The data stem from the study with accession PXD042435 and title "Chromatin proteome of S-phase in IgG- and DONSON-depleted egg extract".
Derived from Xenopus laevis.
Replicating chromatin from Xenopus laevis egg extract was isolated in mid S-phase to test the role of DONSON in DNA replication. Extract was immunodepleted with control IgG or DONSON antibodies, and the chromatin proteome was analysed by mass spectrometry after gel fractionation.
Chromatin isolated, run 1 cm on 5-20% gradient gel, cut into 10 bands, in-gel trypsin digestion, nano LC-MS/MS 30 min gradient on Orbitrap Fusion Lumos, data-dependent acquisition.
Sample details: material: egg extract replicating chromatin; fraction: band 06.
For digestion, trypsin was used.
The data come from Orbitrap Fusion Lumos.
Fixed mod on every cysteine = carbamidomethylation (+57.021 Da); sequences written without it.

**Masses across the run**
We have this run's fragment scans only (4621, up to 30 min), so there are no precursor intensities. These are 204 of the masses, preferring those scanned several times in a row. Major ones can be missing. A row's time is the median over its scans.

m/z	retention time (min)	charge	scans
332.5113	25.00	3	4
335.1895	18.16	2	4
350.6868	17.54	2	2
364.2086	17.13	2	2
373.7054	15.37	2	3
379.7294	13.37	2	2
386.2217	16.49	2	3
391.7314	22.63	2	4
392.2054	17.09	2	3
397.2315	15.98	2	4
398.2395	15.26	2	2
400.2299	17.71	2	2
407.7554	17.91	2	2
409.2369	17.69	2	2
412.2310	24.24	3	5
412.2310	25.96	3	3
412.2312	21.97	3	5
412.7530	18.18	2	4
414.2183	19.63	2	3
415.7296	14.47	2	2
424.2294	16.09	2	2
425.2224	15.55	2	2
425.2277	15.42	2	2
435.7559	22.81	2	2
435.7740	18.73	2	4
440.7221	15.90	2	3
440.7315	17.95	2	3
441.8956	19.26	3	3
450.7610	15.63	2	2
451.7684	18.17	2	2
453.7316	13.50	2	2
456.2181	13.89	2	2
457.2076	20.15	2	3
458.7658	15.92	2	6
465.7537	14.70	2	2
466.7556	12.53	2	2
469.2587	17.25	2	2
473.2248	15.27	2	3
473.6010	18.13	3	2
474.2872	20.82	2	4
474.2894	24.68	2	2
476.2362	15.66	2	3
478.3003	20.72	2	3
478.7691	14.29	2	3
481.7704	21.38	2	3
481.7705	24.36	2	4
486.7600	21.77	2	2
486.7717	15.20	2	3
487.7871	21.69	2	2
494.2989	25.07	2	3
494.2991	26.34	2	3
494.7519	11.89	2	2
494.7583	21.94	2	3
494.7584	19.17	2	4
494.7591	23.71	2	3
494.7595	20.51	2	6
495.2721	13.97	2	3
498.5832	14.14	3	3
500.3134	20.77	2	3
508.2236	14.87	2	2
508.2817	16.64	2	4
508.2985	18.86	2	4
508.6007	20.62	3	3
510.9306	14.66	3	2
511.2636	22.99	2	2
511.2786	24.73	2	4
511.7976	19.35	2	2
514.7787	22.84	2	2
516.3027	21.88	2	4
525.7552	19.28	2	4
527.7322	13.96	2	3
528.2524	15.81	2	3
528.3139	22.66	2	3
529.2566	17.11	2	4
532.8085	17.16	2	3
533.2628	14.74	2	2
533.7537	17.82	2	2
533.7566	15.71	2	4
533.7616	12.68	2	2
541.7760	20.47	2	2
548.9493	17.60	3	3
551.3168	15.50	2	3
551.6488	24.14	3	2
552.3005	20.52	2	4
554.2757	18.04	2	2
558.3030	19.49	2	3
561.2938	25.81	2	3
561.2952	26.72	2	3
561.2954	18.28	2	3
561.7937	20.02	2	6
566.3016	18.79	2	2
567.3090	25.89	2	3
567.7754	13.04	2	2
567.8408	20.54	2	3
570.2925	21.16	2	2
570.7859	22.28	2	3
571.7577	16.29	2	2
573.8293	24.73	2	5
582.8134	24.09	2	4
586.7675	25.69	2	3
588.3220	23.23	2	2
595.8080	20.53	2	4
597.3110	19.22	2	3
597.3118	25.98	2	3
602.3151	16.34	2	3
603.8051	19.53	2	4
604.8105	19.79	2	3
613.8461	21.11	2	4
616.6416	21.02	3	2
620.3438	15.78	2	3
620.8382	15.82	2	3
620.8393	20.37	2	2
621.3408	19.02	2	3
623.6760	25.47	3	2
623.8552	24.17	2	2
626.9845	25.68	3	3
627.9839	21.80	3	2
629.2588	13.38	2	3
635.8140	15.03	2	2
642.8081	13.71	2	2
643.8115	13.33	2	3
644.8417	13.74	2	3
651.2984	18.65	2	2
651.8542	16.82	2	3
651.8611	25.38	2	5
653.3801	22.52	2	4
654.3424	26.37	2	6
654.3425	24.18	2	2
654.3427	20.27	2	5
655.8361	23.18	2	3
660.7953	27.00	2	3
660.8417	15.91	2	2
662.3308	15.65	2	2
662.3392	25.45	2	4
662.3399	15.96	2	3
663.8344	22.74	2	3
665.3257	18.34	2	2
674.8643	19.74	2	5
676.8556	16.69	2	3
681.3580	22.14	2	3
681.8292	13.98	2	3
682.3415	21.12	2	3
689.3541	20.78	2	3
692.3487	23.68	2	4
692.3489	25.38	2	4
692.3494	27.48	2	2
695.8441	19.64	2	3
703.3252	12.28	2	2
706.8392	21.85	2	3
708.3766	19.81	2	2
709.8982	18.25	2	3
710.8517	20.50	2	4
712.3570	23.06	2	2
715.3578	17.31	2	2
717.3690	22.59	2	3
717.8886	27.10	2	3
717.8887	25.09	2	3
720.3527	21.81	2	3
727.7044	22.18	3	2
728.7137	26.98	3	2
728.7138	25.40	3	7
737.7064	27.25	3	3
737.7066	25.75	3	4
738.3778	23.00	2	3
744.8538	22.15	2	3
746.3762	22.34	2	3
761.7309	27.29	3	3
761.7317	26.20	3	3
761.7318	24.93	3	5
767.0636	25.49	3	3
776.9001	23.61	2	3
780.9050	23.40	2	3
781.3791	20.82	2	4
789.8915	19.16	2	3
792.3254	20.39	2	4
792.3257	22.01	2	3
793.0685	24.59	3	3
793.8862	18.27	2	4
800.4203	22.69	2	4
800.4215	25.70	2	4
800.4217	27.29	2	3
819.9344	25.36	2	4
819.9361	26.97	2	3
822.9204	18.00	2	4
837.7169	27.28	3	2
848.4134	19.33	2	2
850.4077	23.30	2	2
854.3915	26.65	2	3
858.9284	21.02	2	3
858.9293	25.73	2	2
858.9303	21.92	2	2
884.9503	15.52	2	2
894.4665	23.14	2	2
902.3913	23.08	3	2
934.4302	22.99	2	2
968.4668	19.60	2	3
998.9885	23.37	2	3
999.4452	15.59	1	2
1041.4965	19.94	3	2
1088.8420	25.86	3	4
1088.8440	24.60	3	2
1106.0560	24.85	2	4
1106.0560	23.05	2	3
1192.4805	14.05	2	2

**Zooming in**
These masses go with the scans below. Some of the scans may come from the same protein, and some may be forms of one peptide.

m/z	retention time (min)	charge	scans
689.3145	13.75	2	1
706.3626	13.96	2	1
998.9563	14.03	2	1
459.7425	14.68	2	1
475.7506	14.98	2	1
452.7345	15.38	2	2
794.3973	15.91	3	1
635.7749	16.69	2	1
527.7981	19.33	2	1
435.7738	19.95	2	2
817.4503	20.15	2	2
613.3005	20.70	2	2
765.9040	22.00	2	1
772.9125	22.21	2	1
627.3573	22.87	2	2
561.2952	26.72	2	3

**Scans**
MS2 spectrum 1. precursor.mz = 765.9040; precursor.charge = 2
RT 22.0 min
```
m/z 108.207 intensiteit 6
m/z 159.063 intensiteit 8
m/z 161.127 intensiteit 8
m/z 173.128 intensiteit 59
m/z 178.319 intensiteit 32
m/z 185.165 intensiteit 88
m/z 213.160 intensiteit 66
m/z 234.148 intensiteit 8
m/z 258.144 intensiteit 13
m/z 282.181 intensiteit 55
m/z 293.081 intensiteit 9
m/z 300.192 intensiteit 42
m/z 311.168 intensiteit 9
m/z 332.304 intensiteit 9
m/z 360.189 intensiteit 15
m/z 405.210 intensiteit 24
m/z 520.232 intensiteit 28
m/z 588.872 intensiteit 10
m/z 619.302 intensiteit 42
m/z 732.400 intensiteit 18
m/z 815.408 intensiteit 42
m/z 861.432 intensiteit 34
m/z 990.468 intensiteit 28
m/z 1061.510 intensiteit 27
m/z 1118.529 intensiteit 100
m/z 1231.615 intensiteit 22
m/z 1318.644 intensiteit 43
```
Rank 1: LVSIGAEEIVDGNSK (confident, 99%)
Source protein: a variant or close relative of Actinin alpha 4 S homeolog isoform X2 (actn4.S, A0A8J1LN98)
What each peak is:
y2 234.15
y4 405.21
y5 520.23
y6 619.30
y7 732.40
y8 861.43
y9 990.47
y10 1061.51
y11 1118.53
y12 1231.62
y13 1318.64
b2 213.16
b3 300.19
b3-H2O 282.18
a2 185.17
int. SIG 258.14

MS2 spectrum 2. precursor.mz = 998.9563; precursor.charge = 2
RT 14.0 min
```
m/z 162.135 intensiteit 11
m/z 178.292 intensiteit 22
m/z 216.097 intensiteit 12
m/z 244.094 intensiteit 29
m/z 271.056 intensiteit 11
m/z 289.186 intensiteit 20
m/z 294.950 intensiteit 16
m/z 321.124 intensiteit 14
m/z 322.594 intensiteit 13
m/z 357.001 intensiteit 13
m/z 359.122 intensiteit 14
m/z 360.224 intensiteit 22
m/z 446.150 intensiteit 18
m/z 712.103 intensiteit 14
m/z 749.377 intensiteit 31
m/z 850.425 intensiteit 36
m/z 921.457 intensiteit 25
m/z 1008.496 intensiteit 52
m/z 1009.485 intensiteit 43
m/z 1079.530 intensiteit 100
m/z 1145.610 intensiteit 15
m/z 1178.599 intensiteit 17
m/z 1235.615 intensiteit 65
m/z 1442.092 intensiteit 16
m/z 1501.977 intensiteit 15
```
Rank 1: NEDSSTQGVASATGSSSAAAAK (confident, 99%)
Source protein: Protein enabled homolog (XELAEV_18026281mg, A0A974HJ54)
What each peak is:
y3 289.19
y4 360.22
y9 749.38
y10 850.43
y11 921.46
y12 1008.50
y13 1079.53
y14 1178.60
y15 1235.62
b2 244.09
b3 359.12
b4 446.15
a2 216.10

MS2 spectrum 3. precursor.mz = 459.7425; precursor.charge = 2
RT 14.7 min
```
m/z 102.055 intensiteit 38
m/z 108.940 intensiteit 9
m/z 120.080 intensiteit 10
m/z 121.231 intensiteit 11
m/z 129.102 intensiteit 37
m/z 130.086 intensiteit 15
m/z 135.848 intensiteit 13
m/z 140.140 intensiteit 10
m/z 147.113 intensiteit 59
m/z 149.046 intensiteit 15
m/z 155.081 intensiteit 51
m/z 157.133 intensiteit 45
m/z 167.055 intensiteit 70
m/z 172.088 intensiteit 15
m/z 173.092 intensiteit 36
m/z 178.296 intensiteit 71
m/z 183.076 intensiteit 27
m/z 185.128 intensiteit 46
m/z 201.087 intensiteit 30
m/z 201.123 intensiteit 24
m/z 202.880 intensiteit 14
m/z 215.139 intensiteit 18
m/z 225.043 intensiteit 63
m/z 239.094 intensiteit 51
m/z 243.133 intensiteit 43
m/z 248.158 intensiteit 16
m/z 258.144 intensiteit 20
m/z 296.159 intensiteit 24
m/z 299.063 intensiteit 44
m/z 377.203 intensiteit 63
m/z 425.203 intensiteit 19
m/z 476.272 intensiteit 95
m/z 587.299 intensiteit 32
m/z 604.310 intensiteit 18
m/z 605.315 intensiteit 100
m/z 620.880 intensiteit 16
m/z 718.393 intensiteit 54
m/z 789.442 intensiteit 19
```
Rank 1: EALEVTEK (confident, 99%)
Source protein: a variant or close relative of Actinin alpha 4 S homeolog isoform X2 (actn4.S, A0A8J1LN98)
What each peak is:
y1 147.11
y3 377.20
y4 476.27
y5 605.32
y6 718.39
y7 789.44
b2 201.09
y1-H2O 129.10
y1-NH3 130.09
y2-H2O 258.14
y5-H2O 587.30
b2-H2O 183.08
b3-H2O 296.16
b4-H2O 425.20
a1 102.06
a2 173.09
int. AL-CO 157.13
int. AL 185.13
int. VT 201.12
int. LE-CO 215.14
int. LE 243.13

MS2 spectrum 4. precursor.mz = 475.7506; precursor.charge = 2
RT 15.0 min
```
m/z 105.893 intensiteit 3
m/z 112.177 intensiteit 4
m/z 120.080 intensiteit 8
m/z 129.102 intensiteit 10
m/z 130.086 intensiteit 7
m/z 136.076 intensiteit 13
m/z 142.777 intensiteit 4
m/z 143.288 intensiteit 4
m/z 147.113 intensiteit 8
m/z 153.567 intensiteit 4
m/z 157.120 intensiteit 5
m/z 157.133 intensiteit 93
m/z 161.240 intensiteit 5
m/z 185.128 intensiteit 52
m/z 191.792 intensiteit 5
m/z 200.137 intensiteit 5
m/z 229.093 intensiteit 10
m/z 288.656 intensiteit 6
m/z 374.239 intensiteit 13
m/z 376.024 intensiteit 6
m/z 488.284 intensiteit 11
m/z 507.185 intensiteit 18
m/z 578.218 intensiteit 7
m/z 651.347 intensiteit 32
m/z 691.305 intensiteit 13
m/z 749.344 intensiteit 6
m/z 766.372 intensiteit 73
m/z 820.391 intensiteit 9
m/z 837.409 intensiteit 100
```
Rank 1: IADYNNIK (confident, 99%)
Source protein: a variant or close relative of Actinin alpha 4 S homeolog isoform X2 (actn4.S, A0A8J1LN98)
What each peak is:
y1 147.11
y3 374.24
y4 488.28
y5 651.35
y6 766.37
y7 837.41
b2 185.13
b6 691.31
y1-H2O 129.10
y1-NH3 130.09
y6-NH3 749.34
a2 157.13
int. NN 229.09
int. DYNN 507.19
immonium Y 136.08

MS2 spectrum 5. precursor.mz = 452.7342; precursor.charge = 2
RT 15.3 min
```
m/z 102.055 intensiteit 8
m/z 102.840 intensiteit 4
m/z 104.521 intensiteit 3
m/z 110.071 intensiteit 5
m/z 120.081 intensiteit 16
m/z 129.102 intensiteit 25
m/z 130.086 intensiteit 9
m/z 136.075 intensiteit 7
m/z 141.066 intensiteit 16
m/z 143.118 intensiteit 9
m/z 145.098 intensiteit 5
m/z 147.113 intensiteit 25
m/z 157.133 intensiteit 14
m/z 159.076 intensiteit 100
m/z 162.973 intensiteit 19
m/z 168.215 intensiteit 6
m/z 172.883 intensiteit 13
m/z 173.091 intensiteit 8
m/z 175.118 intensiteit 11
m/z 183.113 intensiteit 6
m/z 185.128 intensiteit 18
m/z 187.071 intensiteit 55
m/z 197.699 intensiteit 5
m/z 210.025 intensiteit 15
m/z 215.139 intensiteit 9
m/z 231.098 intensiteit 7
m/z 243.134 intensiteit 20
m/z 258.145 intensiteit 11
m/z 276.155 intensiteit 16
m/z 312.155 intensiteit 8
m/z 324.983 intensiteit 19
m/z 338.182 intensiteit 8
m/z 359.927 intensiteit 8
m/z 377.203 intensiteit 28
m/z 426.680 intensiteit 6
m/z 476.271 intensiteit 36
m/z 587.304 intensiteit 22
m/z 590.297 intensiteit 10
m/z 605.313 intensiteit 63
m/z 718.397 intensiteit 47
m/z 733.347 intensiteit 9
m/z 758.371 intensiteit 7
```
Rank 1: DALEVTEK (confident, 99%)
Source protein: Actinin alpha 4 S homeolog isoform X2 (actn4.S, A0A8J1LN98)
What each peak is:
y1 147.11
y2 276.16
y3 377.20
y4 476.27
y5 605.31
y6 718.40
b2 187.07
y1-H2O 129.10
y1-NH3 130.09
y2-H2O 258.15
y5-H2O 587.30
a2 159.08
int. AL-CO 157.13
int. AL 185.13
int. LE-CO 215.14
int. TE 231.10
int. LE 243.13
immonium E 102.06

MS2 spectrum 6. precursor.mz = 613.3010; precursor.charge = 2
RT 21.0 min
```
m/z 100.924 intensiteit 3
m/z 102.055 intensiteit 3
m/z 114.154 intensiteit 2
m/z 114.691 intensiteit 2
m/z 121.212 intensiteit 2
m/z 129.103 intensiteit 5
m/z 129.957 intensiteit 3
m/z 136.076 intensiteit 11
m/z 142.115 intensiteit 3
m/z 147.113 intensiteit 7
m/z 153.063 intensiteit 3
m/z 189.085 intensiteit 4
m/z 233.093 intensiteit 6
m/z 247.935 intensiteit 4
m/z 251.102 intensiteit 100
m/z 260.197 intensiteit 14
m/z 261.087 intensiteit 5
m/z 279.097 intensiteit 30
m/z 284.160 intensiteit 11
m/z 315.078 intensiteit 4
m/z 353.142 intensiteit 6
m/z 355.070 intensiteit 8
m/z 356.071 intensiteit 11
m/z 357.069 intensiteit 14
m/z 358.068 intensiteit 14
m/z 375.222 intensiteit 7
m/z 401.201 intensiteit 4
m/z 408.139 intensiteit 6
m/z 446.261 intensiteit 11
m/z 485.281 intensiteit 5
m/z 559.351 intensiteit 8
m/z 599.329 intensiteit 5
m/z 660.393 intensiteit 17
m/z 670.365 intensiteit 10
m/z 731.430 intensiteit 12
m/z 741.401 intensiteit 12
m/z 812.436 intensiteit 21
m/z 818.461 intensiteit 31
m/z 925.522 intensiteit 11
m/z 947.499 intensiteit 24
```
Rank 1: DYESATLADIK (confident, 99%)
Source protein: Actinin alpha 4 S homeolog isoform X2 (actn4.S, A0A8J1LN98)
What each peak is:
y1 147.11
y2 260.20
y3 375.22
y4 446.26
y5 559.35
y6 660.39
y7 731.43
y8 818.46
y9 947.50
b2 279.10
b3 408.14
y1-H2O 129.10
b2-H2O 261.09
a2 251.10
int. TLAD 401.20
immonium E 102.06
immonium Y 136.08
Apparently also in the isolation window: TSILAAANPVGGR [z=2] - b2 189.09, y5 485.28, y6 599.33, y7 670.37, y8 741.40, y9 812.44, y10 925.52

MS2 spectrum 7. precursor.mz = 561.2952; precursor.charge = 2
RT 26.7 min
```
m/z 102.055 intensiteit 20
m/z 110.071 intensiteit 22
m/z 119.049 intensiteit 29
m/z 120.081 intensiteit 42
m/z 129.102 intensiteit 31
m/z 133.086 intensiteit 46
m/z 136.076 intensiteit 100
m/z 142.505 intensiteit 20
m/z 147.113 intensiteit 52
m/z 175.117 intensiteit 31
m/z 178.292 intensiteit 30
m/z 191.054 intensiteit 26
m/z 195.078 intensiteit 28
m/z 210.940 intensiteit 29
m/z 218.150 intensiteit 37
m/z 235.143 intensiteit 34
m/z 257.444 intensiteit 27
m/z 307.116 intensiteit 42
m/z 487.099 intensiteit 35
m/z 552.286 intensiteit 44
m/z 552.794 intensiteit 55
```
Rank 1: unassigned

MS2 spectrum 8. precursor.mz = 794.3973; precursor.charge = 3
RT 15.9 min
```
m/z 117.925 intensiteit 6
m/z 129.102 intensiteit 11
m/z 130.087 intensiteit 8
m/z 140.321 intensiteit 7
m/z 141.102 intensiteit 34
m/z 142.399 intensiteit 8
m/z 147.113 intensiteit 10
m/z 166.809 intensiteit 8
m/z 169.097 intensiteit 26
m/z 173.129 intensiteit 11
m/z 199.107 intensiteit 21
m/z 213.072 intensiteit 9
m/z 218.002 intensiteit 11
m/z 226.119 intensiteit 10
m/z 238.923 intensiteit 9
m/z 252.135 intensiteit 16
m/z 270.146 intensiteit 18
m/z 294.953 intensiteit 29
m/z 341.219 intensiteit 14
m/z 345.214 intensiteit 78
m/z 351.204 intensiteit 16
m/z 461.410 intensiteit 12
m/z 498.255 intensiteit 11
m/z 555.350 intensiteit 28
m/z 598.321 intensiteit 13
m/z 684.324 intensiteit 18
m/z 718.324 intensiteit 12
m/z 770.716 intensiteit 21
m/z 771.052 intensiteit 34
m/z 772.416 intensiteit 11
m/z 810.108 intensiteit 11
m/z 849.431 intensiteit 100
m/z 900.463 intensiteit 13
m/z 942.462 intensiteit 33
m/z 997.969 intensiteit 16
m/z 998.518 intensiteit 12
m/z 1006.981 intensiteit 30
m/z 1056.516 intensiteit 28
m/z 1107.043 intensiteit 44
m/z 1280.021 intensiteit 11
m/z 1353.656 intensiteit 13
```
Rank 1: APTVEADPKEDKAEESEPLPTK (probable, 90%)
Source protein: a variant or close relative of Protein enabled homolog (XELAEV_18026281mg, A0A974HJ54)
What each peak is:
y1 147.11
y3 345.21
y5 555.35
y8 900.46
y15++ 849.43
y17++ 942.46
y18++ 1006.98
y19++ 1056.52
y20++ 1107.04
y21+++ 770.72
b2 169.10
b3 270.15
b5 498.26
b7 684.32
y1-H2O 129.10
y1-NH3 130.09
y18-H2O++ 997.97
b3-H2O 252.14
b4-H2O 351.20
a2 141.10
int. PT 199.11
int. PKEDK 598.32
y21+++ M+1 771.05

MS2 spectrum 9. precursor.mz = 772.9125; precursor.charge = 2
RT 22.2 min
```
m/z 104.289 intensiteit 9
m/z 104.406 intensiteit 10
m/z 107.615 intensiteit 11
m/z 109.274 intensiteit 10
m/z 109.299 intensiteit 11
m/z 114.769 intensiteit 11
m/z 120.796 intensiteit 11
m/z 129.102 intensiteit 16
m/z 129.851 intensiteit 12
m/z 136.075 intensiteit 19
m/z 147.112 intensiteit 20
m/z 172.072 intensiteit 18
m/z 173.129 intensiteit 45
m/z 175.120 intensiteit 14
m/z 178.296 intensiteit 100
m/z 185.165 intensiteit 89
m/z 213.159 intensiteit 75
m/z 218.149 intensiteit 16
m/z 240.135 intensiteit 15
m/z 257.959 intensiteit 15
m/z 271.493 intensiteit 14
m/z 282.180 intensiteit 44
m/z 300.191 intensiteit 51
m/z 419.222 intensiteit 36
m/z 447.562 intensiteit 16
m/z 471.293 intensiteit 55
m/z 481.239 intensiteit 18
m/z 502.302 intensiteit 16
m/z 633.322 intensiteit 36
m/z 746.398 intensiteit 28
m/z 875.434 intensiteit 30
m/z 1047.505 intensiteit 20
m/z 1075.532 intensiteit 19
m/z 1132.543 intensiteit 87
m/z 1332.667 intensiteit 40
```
Rank 1: LVSIGAEEIVDGNTK (confident, 99%)
Source protein: Actinin alpha 4 S homeolog isoform X2 (actn4.S, A0A8J1LN98)
What each peak is:
y1 147.11
y4 419.22
y6 633.32
y7 746.40
y8 875.43
y10 1075.53
y11 1132.54
y13 1332.67
b2 213.16
b3 300.19
y1-H2O 129.10
b3-H2O 282.18
a2 185.17
int. GN 172.07

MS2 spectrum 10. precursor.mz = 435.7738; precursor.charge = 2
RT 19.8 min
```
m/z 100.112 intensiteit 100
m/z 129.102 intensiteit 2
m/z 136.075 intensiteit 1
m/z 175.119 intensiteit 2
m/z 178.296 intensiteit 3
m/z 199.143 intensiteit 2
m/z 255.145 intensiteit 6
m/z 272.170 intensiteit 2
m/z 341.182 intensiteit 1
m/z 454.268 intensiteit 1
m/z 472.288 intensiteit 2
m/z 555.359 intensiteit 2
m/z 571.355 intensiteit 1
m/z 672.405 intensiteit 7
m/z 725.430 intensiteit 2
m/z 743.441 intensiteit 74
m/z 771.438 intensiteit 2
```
Rank 1: unknown

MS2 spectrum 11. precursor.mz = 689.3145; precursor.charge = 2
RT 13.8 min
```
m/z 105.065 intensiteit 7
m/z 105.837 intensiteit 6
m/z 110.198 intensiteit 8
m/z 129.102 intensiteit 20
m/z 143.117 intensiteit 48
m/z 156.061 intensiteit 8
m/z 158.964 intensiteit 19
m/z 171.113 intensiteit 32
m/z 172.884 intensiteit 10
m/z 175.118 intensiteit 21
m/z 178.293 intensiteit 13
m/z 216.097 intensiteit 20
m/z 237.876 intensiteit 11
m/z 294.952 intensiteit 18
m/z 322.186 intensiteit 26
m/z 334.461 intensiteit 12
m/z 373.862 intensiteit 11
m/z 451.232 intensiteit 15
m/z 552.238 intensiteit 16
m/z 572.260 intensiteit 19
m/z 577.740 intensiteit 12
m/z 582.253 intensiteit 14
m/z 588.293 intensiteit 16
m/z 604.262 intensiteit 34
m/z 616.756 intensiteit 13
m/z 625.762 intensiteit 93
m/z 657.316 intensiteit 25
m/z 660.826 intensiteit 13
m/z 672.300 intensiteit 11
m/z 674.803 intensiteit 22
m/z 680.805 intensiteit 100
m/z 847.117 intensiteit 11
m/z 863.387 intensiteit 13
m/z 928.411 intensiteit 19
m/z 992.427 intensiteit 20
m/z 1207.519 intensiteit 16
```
Rank 1: GISQEQM[+15.9949]HEFR (confident, 99%)
Source protein: Actinin alpha 4 S homeolog isoform X2 (actn4.S, A0A8J1LN98)
What each peak is:
y1 175.12
y2 322.19
y3 451.23
y4 588.29
y6 863.39
y7 992.43
y9 1207.52
y9++ 604.26
b2 171.11
y8-NH3++ 552.24
y9-CH4SO++ 572.26
a2 143.12
prec-CH4SO++ 657.32
prec-NH3++ 680.81
int. SQ 216.10

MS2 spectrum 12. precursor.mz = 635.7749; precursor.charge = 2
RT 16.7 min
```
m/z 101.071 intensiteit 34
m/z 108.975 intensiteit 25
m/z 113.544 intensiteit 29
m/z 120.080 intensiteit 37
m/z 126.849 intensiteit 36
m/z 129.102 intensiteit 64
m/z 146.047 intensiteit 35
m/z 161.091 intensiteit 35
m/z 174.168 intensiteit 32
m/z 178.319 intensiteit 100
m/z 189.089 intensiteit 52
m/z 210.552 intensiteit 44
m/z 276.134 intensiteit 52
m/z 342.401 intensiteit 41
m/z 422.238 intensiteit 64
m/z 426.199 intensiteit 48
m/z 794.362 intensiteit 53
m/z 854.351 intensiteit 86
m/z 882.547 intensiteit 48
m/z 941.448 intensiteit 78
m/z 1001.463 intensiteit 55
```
Rank 1: STDISEDFNDK (possible, 60%)
Source protein: LOC100158416 protein (zhx3.L, B1WBB3), if the peptide is right
What each peak is:
y7 854.35
b2 189.09
y1-H2O 129.10
a2 161.09
immonium F 120.08

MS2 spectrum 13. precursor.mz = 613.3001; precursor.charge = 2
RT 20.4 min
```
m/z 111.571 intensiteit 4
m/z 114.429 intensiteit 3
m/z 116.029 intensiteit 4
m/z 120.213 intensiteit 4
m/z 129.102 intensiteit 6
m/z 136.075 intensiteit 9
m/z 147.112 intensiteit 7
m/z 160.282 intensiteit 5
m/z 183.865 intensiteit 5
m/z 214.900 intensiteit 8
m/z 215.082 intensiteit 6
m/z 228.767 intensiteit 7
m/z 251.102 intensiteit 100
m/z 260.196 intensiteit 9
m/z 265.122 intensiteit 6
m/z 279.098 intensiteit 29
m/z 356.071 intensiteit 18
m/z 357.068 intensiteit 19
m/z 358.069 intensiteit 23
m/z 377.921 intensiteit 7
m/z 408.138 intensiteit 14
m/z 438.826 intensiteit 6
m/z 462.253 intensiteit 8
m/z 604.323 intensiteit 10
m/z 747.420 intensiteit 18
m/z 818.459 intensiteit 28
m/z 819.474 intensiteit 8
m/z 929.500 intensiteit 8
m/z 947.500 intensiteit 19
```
Rank 1: DYEAATLSDIK (confident, 98%)
Source protein: a variant or close relative of Actinin alpha 4 S homeolog isoform X2 (actn4.S, A0A8J1LN98)
What each peak is:
y1 147.11
y2 260.20
y4 462.25
y7 747.42
y8 818.46
y9 947.50
b2 279.10
b3 408.14
y1-H2O 129.10
a2 251.10
immonium Y 136.08

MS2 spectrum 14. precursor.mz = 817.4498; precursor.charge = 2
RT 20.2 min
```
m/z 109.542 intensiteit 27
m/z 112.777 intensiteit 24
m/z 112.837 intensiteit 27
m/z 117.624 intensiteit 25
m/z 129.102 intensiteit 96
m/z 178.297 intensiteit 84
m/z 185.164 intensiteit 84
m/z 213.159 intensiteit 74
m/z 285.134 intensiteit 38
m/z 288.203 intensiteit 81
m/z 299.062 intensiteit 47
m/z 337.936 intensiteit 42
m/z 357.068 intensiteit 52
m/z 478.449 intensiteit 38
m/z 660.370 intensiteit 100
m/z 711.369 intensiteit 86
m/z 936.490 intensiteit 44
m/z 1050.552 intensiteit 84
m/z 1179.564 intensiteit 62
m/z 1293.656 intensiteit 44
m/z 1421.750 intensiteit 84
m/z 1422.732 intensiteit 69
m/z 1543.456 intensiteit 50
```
Rank 1: VLAGDKNYITAAELR (probable, 90%)
Source protein: Actinin alpha 4 S homeolog isoform X2 (actn4.S, A0A8J1LN98)
What each peak is:
y2 288.20
y6 660.37
y9 1050.55
y11 1293.66
y13 1421.75
y13++ 711.37
b2 213.16
a2 185.16

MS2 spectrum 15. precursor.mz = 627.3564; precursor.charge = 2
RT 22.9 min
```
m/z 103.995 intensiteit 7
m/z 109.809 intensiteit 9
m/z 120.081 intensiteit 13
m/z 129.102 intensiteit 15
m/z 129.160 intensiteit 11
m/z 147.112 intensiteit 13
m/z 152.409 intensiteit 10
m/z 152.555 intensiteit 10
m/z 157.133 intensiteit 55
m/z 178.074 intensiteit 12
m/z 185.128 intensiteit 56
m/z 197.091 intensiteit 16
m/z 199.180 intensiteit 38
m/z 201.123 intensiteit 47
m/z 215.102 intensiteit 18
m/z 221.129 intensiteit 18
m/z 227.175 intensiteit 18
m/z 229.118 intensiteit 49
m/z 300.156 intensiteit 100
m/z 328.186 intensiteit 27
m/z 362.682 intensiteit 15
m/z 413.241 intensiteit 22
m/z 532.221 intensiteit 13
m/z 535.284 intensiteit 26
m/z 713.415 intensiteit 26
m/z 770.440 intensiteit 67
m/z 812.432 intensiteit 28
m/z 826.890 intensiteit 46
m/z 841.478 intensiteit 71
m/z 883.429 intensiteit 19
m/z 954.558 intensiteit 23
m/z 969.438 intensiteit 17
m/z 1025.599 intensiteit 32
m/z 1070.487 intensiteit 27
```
Rank 1: DIALAGPELQVK (confident, 99%)
Source protein: Major vault protein (mvp, Q6PF69)
What each peak is:
y1 147.11
y6 713.42
y7 770.44
y8 841.48
y9 954.56
y10 1025.60
b2 229.12
b3 300.16
b4 413.24
y1-H2O 129.10
a2 201.12
int. IA-CO 157.13
int. IA 185.13

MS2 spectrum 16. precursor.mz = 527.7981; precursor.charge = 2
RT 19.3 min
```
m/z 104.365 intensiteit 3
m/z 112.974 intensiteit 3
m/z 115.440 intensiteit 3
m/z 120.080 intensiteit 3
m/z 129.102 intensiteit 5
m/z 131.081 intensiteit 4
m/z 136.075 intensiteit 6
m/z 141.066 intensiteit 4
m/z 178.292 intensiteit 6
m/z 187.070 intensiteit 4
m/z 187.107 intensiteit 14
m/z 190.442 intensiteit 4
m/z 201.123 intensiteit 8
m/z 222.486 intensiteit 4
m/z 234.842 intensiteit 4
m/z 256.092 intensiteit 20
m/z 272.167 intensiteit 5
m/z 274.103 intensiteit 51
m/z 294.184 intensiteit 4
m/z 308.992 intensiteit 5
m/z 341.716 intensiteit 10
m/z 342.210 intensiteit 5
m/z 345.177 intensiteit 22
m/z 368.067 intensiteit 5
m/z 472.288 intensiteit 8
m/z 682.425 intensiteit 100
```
Rank 1: ASDVPLTVPR (probable, 90%)
Source protein: Targeting protein for Xklp2-A (tpx2-a, Q6NUF4)
What each peak is:
y4 472.29
y6 682.43
y6++ 341.72
b3 274.10
b2-H2O 141.07
b3-H2O 256.09
a2 131.08
int. TV 201.12

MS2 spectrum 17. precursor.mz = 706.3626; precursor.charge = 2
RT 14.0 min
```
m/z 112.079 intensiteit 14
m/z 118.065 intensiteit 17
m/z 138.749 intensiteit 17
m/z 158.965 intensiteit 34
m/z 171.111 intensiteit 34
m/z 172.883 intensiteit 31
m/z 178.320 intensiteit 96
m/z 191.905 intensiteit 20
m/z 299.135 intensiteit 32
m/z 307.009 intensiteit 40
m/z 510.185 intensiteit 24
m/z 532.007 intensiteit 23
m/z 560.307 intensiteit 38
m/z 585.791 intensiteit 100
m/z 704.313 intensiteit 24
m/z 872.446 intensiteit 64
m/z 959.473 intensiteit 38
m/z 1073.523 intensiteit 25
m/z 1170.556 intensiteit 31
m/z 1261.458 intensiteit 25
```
Rank 1: LGAPNSPSQPNTTK (probable, 90%)
Source protein: RNA-binding protein 25 (rbm25.S, Q08B25)
What each peak is:
y5 560.31
y8 872.45
y9 959.47
y10 1073.52
y11 1170.56
y11++ 585.79
b2 171.11
int. PNS 299.14

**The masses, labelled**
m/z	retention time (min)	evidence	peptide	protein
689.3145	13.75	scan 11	GISQEQM[+15.9949]HEFR	actn4.S
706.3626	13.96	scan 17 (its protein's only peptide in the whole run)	LGAPNSPSQPNTTK	rbm25.S (rests on one peptide)
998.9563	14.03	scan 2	NEDSSTQGVASATGSSSAAAAK	Protein enabled homolog (A0A974HJ54)
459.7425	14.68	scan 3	EALEVTEK	a variant or close relative of actn4.S
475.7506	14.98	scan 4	IADYNNIK	a variant or close relative of actn4.S
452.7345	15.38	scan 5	DALEVTEK	actn4.S
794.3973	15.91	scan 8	APTVEADPKEDKAEESEPLPTK	a variant or close relative of Protein enabled homolog (A0A974HJ54)
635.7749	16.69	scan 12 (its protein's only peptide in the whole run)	STDISEDFNDK (uncertain)	zhx3.L, if the peptide is right (rests on one peptide)
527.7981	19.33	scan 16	ASDVPLTVPR	tpx2-a
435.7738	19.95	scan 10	unknown	-
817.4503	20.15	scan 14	VLAGDKNYITAAELR	actn4.S
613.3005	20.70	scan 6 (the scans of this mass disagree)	DYESATLADIK	actn4.S
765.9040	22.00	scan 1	LVSIGAEEIVDGNSK	a variant or close relative of actn4.S
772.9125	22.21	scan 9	LVSIGAEEIVDGNTK	actn4.S
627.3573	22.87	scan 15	DIALAGPELQVK	mvp
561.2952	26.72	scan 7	unknown	-

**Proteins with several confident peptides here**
- Scans 1, 3, 4, 5, 6, 9, 11, 13 and 14: 9 peptides of Actinin alpha 4 S homeolog isoform X2 (actn4.S, A0A8J1LN98) or of its close relatives.
- Scans 2 and 8: 2 peptides of Protein enabled homolog (XELAEV_18026281mg, A0A974HJ54) or of its close relatives.